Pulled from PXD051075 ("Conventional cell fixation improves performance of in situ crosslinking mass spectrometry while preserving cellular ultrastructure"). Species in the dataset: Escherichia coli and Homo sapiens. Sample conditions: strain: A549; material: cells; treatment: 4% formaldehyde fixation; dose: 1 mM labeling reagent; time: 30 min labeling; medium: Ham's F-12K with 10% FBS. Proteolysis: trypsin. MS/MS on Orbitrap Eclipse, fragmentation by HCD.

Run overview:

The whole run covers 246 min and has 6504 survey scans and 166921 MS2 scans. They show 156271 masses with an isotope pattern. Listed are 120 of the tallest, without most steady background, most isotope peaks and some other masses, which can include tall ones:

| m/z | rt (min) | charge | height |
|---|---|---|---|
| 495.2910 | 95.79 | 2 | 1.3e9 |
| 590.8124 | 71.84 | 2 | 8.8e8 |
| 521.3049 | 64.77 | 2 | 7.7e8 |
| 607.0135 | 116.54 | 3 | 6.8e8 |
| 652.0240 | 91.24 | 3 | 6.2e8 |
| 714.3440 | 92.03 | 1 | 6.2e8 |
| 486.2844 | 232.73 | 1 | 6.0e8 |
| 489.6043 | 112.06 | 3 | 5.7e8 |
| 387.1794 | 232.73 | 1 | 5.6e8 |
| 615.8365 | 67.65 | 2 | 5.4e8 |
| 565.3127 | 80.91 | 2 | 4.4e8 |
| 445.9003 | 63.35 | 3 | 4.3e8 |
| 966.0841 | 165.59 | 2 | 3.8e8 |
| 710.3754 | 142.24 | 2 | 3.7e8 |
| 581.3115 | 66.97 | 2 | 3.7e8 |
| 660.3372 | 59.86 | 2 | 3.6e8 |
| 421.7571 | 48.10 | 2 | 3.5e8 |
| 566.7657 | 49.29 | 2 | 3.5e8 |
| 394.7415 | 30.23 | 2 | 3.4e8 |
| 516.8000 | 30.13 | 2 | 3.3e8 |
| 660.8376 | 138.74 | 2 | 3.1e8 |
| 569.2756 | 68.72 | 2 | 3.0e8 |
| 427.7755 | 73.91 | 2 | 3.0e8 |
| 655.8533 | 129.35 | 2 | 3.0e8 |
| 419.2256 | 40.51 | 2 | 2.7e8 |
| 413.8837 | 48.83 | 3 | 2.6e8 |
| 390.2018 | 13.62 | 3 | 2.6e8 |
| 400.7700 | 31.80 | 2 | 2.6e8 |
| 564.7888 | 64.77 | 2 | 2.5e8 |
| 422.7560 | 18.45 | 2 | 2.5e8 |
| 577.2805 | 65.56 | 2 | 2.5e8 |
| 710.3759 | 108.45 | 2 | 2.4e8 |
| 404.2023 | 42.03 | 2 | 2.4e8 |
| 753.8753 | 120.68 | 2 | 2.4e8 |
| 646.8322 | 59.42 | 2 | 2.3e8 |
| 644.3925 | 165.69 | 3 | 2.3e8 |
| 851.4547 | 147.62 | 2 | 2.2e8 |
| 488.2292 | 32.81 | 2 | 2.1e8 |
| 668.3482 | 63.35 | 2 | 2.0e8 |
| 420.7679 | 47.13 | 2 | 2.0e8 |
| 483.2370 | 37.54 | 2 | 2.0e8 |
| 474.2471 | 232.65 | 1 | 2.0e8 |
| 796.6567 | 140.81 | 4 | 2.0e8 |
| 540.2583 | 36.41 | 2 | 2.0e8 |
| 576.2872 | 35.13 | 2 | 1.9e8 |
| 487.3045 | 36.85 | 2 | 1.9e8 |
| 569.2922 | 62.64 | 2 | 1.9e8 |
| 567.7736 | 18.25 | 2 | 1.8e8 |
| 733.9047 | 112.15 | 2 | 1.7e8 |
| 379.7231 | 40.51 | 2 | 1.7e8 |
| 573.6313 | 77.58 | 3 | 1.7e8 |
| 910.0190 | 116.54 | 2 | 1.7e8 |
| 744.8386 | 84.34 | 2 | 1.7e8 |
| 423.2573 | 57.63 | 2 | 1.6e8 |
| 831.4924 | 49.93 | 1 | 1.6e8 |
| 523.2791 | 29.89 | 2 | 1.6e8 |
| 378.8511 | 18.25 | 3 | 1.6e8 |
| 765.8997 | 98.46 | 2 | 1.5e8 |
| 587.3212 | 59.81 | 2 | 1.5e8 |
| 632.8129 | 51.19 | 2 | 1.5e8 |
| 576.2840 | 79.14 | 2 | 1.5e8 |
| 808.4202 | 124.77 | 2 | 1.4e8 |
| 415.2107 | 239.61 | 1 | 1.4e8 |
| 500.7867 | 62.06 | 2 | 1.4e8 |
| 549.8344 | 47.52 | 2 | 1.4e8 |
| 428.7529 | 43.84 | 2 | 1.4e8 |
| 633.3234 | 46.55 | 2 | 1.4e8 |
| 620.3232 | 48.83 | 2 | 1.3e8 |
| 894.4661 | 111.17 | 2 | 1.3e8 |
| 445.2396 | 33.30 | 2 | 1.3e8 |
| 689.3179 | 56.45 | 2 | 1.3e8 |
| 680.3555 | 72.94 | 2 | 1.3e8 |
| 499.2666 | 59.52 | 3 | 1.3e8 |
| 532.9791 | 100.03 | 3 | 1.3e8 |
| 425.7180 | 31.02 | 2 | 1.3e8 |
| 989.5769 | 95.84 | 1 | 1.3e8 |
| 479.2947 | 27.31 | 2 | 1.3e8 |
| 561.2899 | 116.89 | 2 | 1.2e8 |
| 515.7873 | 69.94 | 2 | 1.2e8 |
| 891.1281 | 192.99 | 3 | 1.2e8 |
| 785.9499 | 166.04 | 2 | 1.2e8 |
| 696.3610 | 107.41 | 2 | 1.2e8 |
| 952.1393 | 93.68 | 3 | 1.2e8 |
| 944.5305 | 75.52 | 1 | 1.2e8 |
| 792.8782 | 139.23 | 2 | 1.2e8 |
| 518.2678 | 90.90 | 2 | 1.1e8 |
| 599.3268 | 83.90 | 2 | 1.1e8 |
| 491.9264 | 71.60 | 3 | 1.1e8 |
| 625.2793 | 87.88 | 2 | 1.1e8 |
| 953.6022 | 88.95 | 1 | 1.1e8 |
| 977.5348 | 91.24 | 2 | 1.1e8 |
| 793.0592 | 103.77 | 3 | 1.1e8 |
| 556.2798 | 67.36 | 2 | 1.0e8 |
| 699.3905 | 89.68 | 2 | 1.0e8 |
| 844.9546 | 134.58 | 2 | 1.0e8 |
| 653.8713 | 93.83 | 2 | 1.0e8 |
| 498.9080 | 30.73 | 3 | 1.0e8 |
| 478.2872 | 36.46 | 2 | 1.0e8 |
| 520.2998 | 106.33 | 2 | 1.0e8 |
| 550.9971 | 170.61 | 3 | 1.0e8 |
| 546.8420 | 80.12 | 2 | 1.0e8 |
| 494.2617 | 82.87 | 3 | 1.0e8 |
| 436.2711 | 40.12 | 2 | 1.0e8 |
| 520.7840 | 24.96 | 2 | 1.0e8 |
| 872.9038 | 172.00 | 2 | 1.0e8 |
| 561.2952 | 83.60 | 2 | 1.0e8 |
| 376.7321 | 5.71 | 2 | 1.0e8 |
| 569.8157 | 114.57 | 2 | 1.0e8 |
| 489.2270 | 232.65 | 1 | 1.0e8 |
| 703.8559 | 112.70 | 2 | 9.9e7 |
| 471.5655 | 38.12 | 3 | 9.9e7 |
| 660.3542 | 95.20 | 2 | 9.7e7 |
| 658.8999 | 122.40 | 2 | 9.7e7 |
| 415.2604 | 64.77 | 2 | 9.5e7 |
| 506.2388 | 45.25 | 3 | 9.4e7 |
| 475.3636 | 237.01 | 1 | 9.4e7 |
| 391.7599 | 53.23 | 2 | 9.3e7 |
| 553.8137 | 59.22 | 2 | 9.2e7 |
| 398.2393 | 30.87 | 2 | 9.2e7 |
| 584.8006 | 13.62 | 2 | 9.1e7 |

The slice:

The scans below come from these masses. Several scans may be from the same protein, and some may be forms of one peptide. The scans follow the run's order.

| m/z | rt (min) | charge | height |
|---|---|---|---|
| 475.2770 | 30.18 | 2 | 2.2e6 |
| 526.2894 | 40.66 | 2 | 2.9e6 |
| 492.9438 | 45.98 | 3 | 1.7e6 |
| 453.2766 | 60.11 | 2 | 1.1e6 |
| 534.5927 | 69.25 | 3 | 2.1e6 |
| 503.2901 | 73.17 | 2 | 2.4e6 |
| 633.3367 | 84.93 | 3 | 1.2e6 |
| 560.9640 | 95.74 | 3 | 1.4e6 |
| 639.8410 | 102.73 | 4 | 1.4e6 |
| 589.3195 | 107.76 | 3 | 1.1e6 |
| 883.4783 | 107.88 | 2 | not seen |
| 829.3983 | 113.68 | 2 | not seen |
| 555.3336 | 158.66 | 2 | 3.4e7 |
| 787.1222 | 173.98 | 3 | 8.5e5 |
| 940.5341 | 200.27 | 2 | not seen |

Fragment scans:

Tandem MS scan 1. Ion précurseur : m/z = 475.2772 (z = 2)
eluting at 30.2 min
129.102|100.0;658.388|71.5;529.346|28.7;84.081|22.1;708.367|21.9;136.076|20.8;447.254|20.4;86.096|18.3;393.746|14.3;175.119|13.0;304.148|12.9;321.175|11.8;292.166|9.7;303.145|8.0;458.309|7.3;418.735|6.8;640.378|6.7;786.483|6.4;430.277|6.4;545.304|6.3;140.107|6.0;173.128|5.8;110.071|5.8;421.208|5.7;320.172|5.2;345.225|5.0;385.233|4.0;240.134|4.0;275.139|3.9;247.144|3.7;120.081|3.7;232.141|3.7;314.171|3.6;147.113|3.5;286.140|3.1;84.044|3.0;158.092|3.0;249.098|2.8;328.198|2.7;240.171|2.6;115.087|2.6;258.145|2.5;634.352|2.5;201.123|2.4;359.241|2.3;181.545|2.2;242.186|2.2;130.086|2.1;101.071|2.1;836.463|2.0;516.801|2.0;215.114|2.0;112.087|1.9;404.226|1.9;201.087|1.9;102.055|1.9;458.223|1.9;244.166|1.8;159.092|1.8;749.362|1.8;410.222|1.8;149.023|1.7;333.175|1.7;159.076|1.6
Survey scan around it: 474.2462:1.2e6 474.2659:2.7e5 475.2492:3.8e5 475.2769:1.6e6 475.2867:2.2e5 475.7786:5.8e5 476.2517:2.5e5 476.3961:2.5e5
Marked peaks: imm E-H2O at 84.044 | imm K-NH3 at 84.081 | imm L/I at 86.096 | imm E at 102.055 | imm R-NH3 at 112.087 | imm Y at 136.076 | y1-NH3 at 158.092 | y1 at 175.119 | int(EA) at 201.087 | y2-NH3 at 215.114 | y2 at 232.141 | int(KE-H2O) at 240.134 | int(KE) at 258.145 | b2-NH3 at 275.139 | b2 at 292.166 | int(EAL) at 314.171 | y3-NH3 at 328.198 | y3 at 345.225 | y7-NH3++ at 385.233 | y7++ at 393.746 | b3 at 421.208 | y4 at 458.309 | y5 at 529.346 | y6-H2O at 640.378 | y6 at 658.388 | y7 at 786.483
Leading candidate: YKEALLGR, probability 0.99
From: Rho GDP-dissociation inhibitor 1 (ARHGDIA, P52565)

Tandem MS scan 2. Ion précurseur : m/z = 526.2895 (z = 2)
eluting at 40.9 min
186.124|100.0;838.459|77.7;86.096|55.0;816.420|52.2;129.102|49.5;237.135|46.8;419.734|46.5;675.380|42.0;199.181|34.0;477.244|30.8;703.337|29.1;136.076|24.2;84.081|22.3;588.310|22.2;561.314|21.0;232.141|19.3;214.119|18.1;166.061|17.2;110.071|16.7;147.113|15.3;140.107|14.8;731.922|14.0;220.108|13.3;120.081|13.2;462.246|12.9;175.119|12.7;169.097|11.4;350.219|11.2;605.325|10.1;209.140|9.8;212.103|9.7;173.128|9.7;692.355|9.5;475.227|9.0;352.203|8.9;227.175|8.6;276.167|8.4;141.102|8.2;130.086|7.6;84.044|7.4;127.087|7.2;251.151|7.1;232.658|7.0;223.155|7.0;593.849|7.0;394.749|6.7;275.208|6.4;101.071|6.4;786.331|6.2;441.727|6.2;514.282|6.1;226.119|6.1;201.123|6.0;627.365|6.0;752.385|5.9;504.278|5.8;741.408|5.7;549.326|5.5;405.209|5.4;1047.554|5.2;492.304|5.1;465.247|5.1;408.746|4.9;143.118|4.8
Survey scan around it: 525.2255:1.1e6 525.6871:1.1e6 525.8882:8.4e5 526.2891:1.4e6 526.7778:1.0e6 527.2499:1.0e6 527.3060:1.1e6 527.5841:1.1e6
Marked peaks: imm K-NH3 at 84.081 | imm L/I at 86.096 | imm H at 110.071 | y1-H2O at 129.102 | y1-NH3 at 130.086 | y1 at 147.113 | a2 at 186.124 | b2 at 214.119 | y7++ at 419.734 | int(PNLH) at 462.246 | y4 at 514.282 | int(PNLHV) at 561.314 | y5 at 627.365 | int(PNLHVM) at 692.355 | y6 at 741.408 | y7 at 838.459
Leading candidate: NVPNLHVMK, probability 0.99
From: Small ribosomal subunit protein eS10 (RPS10, P46783) (or a close relative)
Likely co-fragmented peptide: VHIDIGADGR, 2+, precursor 526.78. Ions: y1 at 175.119 | y2 at 232.141 | b2 at 237.135 | b3 at 350.219 | b4 at 465.247 | y5 at 475.227 | y6 at 588.310 | y7 at 703.337 | y8 at 816.420

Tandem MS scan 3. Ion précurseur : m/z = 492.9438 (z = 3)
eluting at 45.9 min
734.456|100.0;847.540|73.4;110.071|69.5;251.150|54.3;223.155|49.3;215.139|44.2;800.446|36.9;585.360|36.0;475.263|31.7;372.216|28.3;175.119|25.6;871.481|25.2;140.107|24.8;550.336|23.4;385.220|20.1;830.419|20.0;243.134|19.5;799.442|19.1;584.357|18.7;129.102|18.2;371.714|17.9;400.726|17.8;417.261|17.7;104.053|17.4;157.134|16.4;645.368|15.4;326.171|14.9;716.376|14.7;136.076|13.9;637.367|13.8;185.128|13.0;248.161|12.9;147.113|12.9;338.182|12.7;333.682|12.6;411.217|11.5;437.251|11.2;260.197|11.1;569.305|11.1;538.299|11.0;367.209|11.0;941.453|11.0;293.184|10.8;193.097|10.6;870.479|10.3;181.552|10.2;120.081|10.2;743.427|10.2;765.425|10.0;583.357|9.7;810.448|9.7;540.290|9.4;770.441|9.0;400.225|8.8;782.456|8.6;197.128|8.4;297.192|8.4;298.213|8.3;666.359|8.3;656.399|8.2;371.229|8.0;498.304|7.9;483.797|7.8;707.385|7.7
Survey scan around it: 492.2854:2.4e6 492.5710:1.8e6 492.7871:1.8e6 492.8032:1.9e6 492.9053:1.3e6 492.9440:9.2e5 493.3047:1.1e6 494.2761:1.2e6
Marked peaks: imm H at 110.071 | y1-H2O at 129.102 | y1 at 147.113 | y2 at 260.197 | y5++ at 293.184 | y3-H2O at 371.229 | y3-NH3 at 372.216 | b7++ at 411.217 | y5 at 585.360 | y6 at 656.399 | b6 at 707.385 | y7 at 770.441
Leading candidate: IGHQSK(prop)NAPVELK, probability 0.40
From: 26S proteasome non-ATPase regulatory subunit 5 (PSMD5, Q16401), if the peptide is right

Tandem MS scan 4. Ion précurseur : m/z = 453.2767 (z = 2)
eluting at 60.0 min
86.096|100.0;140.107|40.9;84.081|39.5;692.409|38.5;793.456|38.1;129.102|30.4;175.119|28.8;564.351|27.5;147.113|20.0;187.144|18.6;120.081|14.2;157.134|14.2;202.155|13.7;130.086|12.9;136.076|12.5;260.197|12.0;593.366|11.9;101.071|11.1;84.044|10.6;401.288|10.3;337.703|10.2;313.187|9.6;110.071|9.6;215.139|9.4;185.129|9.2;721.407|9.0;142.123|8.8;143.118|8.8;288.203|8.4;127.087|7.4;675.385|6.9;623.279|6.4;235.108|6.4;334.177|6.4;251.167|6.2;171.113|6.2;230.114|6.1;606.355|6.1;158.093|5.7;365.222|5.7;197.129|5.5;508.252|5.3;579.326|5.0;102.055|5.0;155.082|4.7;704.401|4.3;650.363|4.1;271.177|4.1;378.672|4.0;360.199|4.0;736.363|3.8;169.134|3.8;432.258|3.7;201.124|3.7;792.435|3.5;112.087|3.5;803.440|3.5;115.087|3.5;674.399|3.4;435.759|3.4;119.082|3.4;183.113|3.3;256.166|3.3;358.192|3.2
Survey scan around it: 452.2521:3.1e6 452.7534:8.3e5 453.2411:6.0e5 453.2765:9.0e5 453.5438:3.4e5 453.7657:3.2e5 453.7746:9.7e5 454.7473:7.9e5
Marked peaks: imm Q-NH3 at 84.044 | imm K-NH3 at 84.081 | imm L/I at 86.096 | imm Q at 101.071 | imm F at 120.081 | y1-H2O at 129.102 | y1-NH3 at 130.086 | y1 at 147.113 | a1 at 157.134 | y2 at 260.197 | b2 at 313.187 | int(SFV) at 334.177 | y5 at 593.366 | y6-NH3 at 704.401
Leading candidate: K(prop)QSFVLK, probability 0.30
From: Rho GDP-dissociation inhibitor 1 (ARHGDIA, P52565), if the peptide is right

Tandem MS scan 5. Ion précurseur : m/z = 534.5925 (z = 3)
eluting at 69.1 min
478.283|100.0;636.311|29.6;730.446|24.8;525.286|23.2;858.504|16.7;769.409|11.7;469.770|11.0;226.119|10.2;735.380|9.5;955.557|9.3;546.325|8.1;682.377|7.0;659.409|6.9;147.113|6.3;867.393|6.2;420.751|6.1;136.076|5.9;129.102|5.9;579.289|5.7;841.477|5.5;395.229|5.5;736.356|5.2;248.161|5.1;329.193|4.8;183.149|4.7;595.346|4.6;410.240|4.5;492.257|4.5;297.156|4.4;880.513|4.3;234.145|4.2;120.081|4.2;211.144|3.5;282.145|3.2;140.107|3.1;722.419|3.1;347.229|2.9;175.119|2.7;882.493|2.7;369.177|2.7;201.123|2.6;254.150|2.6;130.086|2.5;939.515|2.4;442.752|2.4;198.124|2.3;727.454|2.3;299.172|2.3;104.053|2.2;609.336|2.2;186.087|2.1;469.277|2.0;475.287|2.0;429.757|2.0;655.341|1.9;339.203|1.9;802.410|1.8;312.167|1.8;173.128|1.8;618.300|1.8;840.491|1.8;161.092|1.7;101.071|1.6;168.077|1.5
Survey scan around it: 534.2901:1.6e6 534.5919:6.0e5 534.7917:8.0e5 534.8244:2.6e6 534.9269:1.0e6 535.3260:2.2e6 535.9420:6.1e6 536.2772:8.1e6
Marked peaks: imm M at 104.053 | imm Y at 136.076 | y1 at 175.119 | a2 at 201.123 | y3-NH3 at 312.167 | y3 at 329.193 | b3-H2O at 339.203 | y4 at 492.257 | y5 at 579.289 | y6-H2O at 618.300 | y6 at 636.311 | y7 at 735.380 | b6 at 736.356 | b7 at 867.393
Leading candidate: IDKTDYMVGSYGPR, probability 0.99
From: Rho GDP-dissociation inhibitor 1 (ARHGDIA, P52565)
Likely co-fragmented peptide: IPQAIAQLSK, 2+, precursor 534.82. Ions: y1 at 147.113 | b2 at 211.144 | y2 at 234.145 | y3 at 347.229 | b4 at 410.240 | y4 at 475.287 | y5 at 546.325 | y6 at 659.409 | b7 at 722.419 | y7 at 730.446 | y8 at 858.504 | y9 at 955.557

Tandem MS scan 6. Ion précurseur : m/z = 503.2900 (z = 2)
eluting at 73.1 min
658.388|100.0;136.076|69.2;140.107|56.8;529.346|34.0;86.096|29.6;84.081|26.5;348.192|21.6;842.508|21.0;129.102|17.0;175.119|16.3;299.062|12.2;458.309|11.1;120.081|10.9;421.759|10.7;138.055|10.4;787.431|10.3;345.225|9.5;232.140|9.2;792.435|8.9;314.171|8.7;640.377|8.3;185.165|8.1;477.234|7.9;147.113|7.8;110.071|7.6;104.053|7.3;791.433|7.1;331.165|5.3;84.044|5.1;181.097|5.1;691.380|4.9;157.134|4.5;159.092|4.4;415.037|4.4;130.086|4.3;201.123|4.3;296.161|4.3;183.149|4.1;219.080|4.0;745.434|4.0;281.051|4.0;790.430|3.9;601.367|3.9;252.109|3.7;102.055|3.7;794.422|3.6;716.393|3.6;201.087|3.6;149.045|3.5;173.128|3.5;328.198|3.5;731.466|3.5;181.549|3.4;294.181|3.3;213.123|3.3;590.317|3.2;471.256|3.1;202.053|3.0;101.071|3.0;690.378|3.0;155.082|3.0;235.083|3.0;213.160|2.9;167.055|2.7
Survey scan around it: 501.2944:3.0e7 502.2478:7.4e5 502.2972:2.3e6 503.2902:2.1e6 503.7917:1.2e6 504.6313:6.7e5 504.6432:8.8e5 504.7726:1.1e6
Relative to scan 1, the neutral mass is about 56.03 Da heavier. The peaks in common include scan 1's y1, y2, y3, y4, y5 and y6. Shifted by that mass, divided by the ion's charge: scan 1's b2 to 348.192, b3 to 477.234, y7 to 842.508, y7++ to 421.759.
Marked peaks: imm E-H2O at 84.044 | imm L/I at 86.096 | imm E at 102.055 | imm Y at 136.076 | y1 at 175.119 | int(EA) at 201.087 | y2 at 232.140 | int(K(prop)E-H2O) at 296.161 | int(K(prop)E) at 314.171 | y3-NH3 at 328.198 | b2-NH3 at 331.165 | y3 at 345.225 | b2 at 348.192 | y7++ at 421.759 | y4 at 458.309 | b3 at 477.234 | y5 at 529.346 | y6-H2O at 640.377 | y6 at 658.388 | y7 at 842.508
Leading candidate: YK(prop)EALLGR, probability 0.90
From: Rho GDP-dissociation inhibitor 1 (ARHGDIA, P52565)

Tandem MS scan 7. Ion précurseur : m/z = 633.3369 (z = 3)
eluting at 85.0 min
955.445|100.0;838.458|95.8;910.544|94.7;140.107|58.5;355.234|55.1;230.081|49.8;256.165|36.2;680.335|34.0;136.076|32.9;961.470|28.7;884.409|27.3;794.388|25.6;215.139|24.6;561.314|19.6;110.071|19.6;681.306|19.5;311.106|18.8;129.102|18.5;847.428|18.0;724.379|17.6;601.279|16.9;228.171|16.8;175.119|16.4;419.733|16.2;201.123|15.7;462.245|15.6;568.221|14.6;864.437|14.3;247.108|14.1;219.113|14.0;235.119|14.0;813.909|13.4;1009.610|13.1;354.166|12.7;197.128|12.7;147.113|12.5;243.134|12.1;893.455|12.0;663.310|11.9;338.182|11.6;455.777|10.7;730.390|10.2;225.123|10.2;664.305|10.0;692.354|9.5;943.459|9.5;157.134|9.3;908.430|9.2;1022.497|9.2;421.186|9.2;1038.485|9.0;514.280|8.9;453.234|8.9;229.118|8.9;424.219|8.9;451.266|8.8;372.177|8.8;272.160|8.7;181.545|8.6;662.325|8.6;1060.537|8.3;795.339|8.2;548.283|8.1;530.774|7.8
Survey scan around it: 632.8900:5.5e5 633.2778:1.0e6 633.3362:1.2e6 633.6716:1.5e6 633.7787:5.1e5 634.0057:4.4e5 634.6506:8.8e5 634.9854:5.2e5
Compared with scan 2, the neutral mass is about 846.42 Da heavier. The peaks in common include scan 2's y1, y4, y7 and y7++. Shifted by that mass: that scan's b2 to 1060.537 (b9 here).
Marked peaks: imm H at 110.071 | y1-H2O at 129.102 | y1 at 147.113 | b2 at 235.119 | y7++ at 419.733 | b7++ at 424.219 | int(PNLH) at 462.245 | y4 at 514.280 | b9++ at 530.774 | b5 at 548.283 | int(PNLHV) at 561.314 | b6 at 663.310 | int(PNLHVM) at 692.354 | y6-NH3 at 724.379 | y7 at 838.458 | b7 at 847.428 | b8-H2O at 943.459 | b8 at 961.470 | b9 at 1060.537
Leading candidate: HPELADK(prop)NVPNLHVMK, probability 0.90
From: Small ribosomal subunit protein eS10 (RPS10, P46783) (or a close relative)

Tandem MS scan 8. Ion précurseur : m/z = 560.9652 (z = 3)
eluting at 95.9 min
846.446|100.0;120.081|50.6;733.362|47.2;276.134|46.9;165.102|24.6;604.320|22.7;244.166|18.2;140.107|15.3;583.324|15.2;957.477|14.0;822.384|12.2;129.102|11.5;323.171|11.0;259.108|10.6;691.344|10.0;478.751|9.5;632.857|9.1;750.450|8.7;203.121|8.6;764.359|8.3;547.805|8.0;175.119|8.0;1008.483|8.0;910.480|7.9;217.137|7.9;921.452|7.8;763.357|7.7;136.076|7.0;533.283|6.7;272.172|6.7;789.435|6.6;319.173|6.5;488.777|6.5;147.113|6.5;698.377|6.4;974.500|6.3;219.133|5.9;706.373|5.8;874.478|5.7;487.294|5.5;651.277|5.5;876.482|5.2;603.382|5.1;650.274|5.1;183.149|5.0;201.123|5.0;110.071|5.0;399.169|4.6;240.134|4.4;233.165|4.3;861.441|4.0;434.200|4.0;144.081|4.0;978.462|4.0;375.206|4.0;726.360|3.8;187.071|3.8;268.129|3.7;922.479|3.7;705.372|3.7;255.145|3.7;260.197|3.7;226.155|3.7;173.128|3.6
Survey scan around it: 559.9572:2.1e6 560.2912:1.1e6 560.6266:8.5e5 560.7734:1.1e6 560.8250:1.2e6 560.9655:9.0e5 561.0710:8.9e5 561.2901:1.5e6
Marked peaks: imm H at 110.071 | y1-H2O at 129.102 | y1 at 147.113 | b2 at 187.071 | y2-H2O at 226.155 | y2 at 244.166 | b3-H2O at 268.129 | y3 at 375.206 | b4-H2O at 399.169 | y8++ at 547.805 | y9++ at 583.324 | y10++ at 632.857 | y11++ at 698.377 | y6 at 726.360 | y7 at 910.480
Leading candidate: EGVMVAK(prop)K(prop)DVHMPK, probability 0.40
From: Small ribosomal subunit protein eS10 (RPS10, P46783) (or a close relative), if the peptide is right

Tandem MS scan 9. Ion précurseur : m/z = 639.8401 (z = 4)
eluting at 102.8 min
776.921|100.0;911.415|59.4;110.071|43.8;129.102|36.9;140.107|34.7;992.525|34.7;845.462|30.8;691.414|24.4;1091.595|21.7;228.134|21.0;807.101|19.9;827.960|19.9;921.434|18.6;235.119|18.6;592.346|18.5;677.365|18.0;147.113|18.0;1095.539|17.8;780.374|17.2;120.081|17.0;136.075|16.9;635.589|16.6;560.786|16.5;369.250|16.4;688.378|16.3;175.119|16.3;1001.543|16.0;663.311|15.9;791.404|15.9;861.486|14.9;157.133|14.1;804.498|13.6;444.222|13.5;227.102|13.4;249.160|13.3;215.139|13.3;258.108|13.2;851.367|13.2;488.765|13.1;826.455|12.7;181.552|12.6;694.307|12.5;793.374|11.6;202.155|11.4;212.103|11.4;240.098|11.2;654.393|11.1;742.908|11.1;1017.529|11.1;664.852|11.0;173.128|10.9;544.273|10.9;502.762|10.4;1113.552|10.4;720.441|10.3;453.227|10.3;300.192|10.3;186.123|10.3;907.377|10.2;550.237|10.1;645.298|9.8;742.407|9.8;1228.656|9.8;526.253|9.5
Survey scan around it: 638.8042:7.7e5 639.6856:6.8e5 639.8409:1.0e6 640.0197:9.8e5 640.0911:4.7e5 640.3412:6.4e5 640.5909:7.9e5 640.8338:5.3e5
Compared with scan 7, the neutral mass is about 658.34 Da heavier. The peaks in common include scan 7's b2, b6 and y1.
Marked peaks: imm H at 110.071 | y1-H2O at 129.102 | y1 at 147.113 | b2 at 235.119 | b8-H2O++ at 444.222 | b8++ at 453.227 | b9++ at 502.762 | int(PELAD) at 526.253 | parent-NH3++++ at 635.589 | b6-H2O at 645.298 | b6 at 663.311 | b12++ at 664.852 | y6 at 677.365 | y13++ at 776.921 | b7 at 791.404 | y21+++ at 807.101 | y14++ at 826.455 | y7 at 861.486 | y8 at 992.525 | y9 at 1091.595 | y10 at 1228.656
Leading candidate: HPELADKNVPNLHVMK(prop)AMQSLK, probability 0.90
From: Small ribosomal subunit protein eS10 (RPS10, P46783) (or a close relative)

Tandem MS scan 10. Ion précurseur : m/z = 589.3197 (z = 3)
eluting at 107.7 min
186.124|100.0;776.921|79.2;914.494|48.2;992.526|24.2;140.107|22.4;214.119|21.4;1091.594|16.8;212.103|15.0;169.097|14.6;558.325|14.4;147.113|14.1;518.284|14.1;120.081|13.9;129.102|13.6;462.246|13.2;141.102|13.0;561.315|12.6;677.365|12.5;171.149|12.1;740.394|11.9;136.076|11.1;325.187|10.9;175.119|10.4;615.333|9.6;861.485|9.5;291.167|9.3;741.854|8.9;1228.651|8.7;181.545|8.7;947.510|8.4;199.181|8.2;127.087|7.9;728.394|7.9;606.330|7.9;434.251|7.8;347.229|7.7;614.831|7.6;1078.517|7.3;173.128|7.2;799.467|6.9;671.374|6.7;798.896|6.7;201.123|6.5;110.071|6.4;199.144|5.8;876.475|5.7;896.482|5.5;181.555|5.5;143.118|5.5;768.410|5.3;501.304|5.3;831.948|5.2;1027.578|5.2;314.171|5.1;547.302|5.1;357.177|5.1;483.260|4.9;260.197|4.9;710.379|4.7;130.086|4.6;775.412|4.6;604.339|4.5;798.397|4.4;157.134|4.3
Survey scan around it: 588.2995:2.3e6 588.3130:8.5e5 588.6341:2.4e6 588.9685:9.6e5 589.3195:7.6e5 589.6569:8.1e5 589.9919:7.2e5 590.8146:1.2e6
Against scan 9, this peptide measures about 790.39 Da lighter. Shared peaks include scan 9's y1, y6, y7, y8, y9, y10 and y13++.
Marked peaks: imm H at 110.071 | y1-H2O at 129.102 | y1-NH3 at 130.086 | y1 at 147.113 | int(SL-CO) at 173.128 | a2 at 186.124 | int(SL) at 201.123 | int(PN) at 212.103 | b2 at 214.119 | y2 at 260.197 | int(PNL) at 325.187 | y3 at 347.229 | int(PNLH) at 462.246 | y13+++ at 518.284 | int(PNLHV) at 561.315 | y5 at 606.330 | y10++ at 614.831 | y10++ iso1 at 615.333 | y11++ at 671.374 | y6 at 677.365 | y12++ at 728.394 | y13-NH3++ at 768.410 | y13++ at 776.921 | y7 at 861.485 | y8 at 992.526 | y9 at 1091.594 | y10 at 1228.651
Leading candidate: NVPNLHVMK(prop)AMQSLK, probability 0.90
From: Small ribosomal subunit protein eS10 (RPS10, P46783) (or a close relative)

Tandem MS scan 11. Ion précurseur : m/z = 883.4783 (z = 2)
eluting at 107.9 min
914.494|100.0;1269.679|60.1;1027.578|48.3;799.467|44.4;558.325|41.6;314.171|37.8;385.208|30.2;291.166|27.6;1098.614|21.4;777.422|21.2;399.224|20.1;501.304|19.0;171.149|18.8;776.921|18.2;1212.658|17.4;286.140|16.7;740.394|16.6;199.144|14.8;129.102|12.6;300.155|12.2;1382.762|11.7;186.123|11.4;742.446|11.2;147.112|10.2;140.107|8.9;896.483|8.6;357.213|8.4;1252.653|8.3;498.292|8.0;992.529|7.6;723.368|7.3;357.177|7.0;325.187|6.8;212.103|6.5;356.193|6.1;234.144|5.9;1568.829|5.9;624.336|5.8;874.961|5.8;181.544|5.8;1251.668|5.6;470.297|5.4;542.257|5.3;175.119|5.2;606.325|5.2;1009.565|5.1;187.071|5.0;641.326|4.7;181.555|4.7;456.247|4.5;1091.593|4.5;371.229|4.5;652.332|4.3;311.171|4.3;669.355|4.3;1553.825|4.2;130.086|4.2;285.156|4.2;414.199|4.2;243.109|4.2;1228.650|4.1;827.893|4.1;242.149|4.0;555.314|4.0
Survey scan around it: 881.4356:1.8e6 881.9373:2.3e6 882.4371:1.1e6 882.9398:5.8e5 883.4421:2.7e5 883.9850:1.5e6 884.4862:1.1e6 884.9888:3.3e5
The same neutral mass and time as scan 10, whose y5, y8, y9, y10 and y13++ recur. So it is probably the same peptide, although on its own this scan gives no match.
Marked peaks: none made
Leading candidate: none found

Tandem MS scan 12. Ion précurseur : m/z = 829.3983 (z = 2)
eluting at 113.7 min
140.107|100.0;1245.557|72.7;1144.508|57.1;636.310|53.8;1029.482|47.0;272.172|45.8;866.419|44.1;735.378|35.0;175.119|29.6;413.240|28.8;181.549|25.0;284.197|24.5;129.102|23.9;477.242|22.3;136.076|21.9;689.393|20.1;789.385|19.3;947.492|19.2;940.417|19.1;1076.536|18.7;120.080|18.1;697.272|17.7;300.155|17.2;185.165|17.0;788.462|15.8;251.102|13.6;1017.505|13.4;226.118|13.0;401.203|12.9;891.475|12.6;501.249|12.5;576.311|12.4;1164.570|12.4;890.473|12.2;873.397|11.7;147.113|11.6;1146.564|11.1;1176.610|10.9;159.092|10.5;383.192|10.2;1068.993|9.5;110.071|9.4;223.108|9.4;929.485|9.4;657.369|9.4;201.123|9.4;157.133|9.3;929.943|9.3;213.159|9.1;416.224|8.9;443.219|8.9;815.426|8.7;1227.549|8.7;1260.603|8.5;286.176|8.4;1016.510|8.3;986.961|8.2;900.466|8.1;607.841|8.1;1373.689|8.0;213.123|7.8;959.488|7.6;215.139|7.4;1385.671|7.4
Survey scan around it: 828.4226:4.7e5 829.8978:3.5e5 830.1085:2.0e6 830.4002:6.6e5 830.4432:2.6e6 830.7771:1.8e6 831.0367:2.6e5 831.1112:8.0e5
Relative to scan 5, this peptide measures about 56.03 Da heavier. Shared peaks include that scan's y1, y6 and y7.
Marked peaks: imm Y at 136.076 | y1 at 175.119 | a2 at 201.123 | y2 at 272.172 | int(DK(prop)T-H2O) at 383.192 | int(DK(prop)T) at 401.203 | b3 at 413.240 | y6 at 636.310 | y7 at 735.378 | y8 at 866.419 | y9 at 1029.482 | y10 at 1144.508 | y11-H2O at 1227.549 | y11 at 1245.557
Leading candidate: IDK(prop)TDYMVGSYGPR, probability 0.90
From: Rho GDP-dissociation inhibitor 1 (ARHGDIA, P52565)

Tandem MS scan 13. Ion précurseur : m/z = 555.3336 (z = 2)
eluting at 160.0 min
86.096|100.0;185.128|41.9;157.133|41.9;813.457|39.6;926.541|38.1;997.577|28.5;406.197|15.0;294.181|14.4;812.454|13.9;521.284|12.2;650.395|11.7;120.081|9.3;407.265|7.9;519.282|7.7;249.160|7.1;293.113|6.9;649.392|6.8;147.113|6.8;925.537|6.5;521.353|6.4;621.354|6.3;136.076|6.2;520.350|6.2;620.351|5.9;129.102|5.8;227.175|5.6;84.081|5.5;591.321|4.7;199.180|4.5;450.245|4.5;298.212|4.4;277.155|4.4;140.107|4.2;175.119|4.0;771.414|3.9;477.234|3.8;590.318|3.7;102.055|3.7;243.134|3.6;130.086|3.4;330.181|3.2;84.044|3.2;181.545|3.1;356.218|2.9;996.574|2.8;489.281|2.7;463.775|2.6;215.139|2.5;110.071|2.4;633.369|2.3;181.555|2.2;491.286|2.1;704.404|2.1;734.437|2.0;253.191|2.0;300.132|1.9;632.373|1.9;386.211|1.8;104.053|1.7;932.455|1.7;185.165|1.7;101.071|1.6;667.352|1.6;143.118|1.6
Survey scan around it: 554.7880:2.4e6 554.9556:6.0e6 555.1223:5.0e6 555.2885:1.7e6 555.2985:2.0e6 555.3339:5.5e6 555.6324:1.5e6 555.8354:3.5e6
Marked peaks: imm E-H2O at 84.044 | imm K-NH3 at 84.081 | imm L/I at 86.096 | imm E at 102.055 | imm F at 120.081 | y1-H2O at 129.102 | y1-NH3 at 130.086 | imm Y at 136.076 | y1 at 147.113 | a2 at 157.133 | b2 at 185.128 | int(LL-CO) at 199.180 | int(EL-CO) at 215.139 | int(LL) at 227.175 | int(EL) at 243.134 | y2-NH3 at 277.155 | int(YE) at 293.113 | y2 at 294.181 | b3 at 298.212 | int(ELL) at 356.218 | int(IYE) at 406.197 | y3 at 407.265 | int(AIYE) at 477.234 | int(IYEL) at 519.282 | y4 at 520.350 | b5 at 590.318 | y5 at 649.392 | y6 at 812.454 | y7 at 925.537 | y8 at 996.574
Leading candidate: IAIYELLFK, probability 0.99
From: Small ribosomal subunit protein eS10 (RPS10, P46783)

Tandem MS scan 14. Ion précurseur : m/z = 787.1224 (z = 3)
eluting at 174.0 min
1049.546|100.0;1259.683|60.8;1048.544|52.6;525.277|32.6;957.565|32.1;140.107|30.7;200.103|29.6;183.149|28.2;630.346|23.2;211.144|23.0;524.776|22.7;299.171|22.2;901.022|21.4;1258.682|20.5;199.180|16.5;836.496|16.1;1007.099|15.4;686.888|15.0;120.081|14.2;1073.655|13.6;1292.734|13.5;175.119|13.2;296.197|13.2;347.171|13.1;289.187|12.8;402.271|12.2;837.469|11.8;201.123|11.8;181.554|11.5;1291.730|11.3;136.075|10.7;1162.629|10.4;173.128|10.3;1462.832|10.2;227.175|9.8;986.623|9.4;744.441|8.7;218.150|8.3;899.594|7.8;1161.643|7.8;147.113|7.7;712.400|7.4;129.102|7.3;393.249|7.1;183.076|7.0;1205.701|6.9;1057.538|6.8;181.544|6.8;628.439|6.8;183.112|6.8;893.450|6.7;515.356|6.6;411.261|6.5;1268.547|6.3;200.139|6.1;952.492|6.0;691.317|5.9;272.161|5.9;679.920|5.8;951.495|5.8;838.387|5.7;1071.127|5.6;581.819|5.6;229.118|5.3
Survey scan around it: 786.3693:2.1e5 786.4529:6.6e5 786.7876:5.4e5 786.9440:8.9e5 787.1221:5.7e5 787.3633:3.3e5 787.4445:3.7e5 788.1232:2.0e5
Marked peaks: imm F at 120.081 | imm Y at 136.075 | y1 at 175.119 | b3 at 347.171 | y11++ at 679.920 | y12++ at 744.441 | y13++ at 836.496 | y14++ at 901.022 | y15++ at 957.565 | y16++ at 1007.099 | y17++ at 1071.127
Leading candidate: FAQVLEK(prop)ELPLYARPIFLR, probability 0.40
From: Long-chain fatty acid transport protein 4 (SLC27A4, Q6P1M0), if the peptide is right

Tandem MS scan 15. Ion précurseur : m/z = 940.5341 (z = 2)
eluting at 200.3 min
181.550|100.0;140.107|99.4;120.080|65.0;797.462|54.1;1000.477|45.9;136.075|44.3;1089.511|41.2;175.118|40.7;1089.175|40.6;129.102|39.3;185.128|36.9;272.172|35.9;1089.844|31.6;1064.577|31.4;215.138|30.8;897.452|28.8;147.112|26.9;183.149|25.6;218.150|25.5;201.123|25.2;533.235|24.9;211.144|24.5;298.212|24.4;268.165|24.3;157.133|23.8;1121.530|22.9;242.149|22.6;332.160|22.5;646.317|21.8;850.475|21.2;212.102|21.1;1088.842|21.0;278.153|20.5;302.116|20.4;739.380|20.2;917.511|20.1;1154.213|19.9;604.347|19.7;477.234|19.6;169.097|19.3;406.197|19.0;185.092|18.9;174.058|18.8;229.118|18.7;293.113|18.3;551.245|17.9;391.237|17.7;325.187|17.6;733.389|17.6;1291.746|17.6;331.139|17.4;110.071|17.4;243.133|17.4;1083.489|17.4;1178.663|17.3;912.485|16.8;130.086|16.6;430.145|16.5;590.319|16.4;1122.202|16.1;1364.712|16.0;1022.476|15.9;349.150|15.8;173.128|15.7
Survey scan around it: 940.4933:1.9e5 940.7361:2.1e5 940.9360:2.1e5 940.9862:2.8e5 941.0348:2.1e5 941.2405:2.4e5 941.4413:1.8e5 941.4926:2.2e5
Against scan 13, this peptide measures about 770.40 Da heavier. Recurring here: scan 13's b2, b3, b5 and y1. Shifted by that mass: that scan's y2 to 1064.577 (y9 here).
Marked peaks: imm F at 120.080 | y1-H2O at 129.102 | y1-NH3 at 130.086 | imm Y at 136.075 | y1 at 147.112 | a2 at 157.133 | b2 at 185.128 | y2-NH3 at 201.123 | y2 at 218.150 | b3 at 298.212 | int(IYE) at 406.197 | int(AIYE) at 477.234 | b5 at 590.319 | y6 at 604.347 | y7 at 733.389 | y8 at 917.511 | y9 at 1064.577
Leading candidate: IAIYELLFK(prop)EGVMVAK, probability 0.90
From: Small ribosomal subunit protein eS10 (RPS10, P46783)

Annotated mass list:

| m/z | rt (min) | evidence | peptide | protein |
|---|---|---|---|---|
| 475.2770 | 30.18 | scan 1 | YKEALLGR | ARHGDIA |
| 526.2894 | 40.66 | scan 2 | NVPNLHVMK | RPS10 (or a close relative) |
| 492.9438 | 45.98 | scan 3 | IGHQSK(prop)NAPVELK (only a guess) | PSMD5, if the peptide is right |
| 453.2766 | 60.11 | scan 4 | K(prop)QSFVLK (only a guess) | ARHGDIA, if the peptide is right |
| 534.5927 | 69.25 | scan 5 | IDKTDYMVGSYGPR | ARHGDIA |
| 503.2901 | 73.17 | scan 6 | YK(prop)EALLGR | ARHGDIA |
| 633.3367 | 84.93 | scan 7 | HPELADK(prop)NVPNLHVMK | RPS10 (or a close relative) |
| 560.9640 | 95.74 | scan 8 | EGVMVAK(prop)K(prop)DVHMPK (only a guess) | RPS10 (or a close relative), if the peptide is right |
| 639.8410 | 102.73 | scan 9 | HPELADKNVPNLHVMK(prop)AMQSLK | RPS10 (or a close relative) |
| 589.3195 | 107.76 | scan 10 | NVPNLHVMK(prop)AMQSLK | RPS10 (or a close relative) |
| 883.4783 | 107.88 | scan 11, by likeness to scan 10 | NVPNLHVMK(prop)AMQSLK | RPS10 (or a close relative) |
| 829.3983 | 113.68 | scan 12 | IDK(prop)TDYMVGSYGPR | ARHGDIA |
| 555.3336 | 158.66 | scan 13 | IAIYELLFK | RPS10 |
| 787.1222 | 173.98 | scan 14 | FAQVLEK(prop)ELPLYARPIFLR (only a guess) | SLC27A4, if the peptide is right |
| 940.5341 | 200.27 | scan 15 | IAIYELLFK(prop)EGVMVAK | RPS10 |

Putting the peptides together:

- Scans 1, 5, 6 and 12: 2 peptides of Rho GDP-dissociation inhibitor 1 (ARHGDIA, P52565). These scans cover residues 51-58 and 139-152 of its 204 residues. Scan 4 may belong here too.
- Scans 2, 7, 9, 10, 13 and 15: 6 peptides of Small ribosomal subunit protein eS10 (RPS10, P46783). These scans cover residues 9-24 and 32-53 of its 165 residues. 4 of the peptides could also come from a close relative. Scan 8 may belong here too.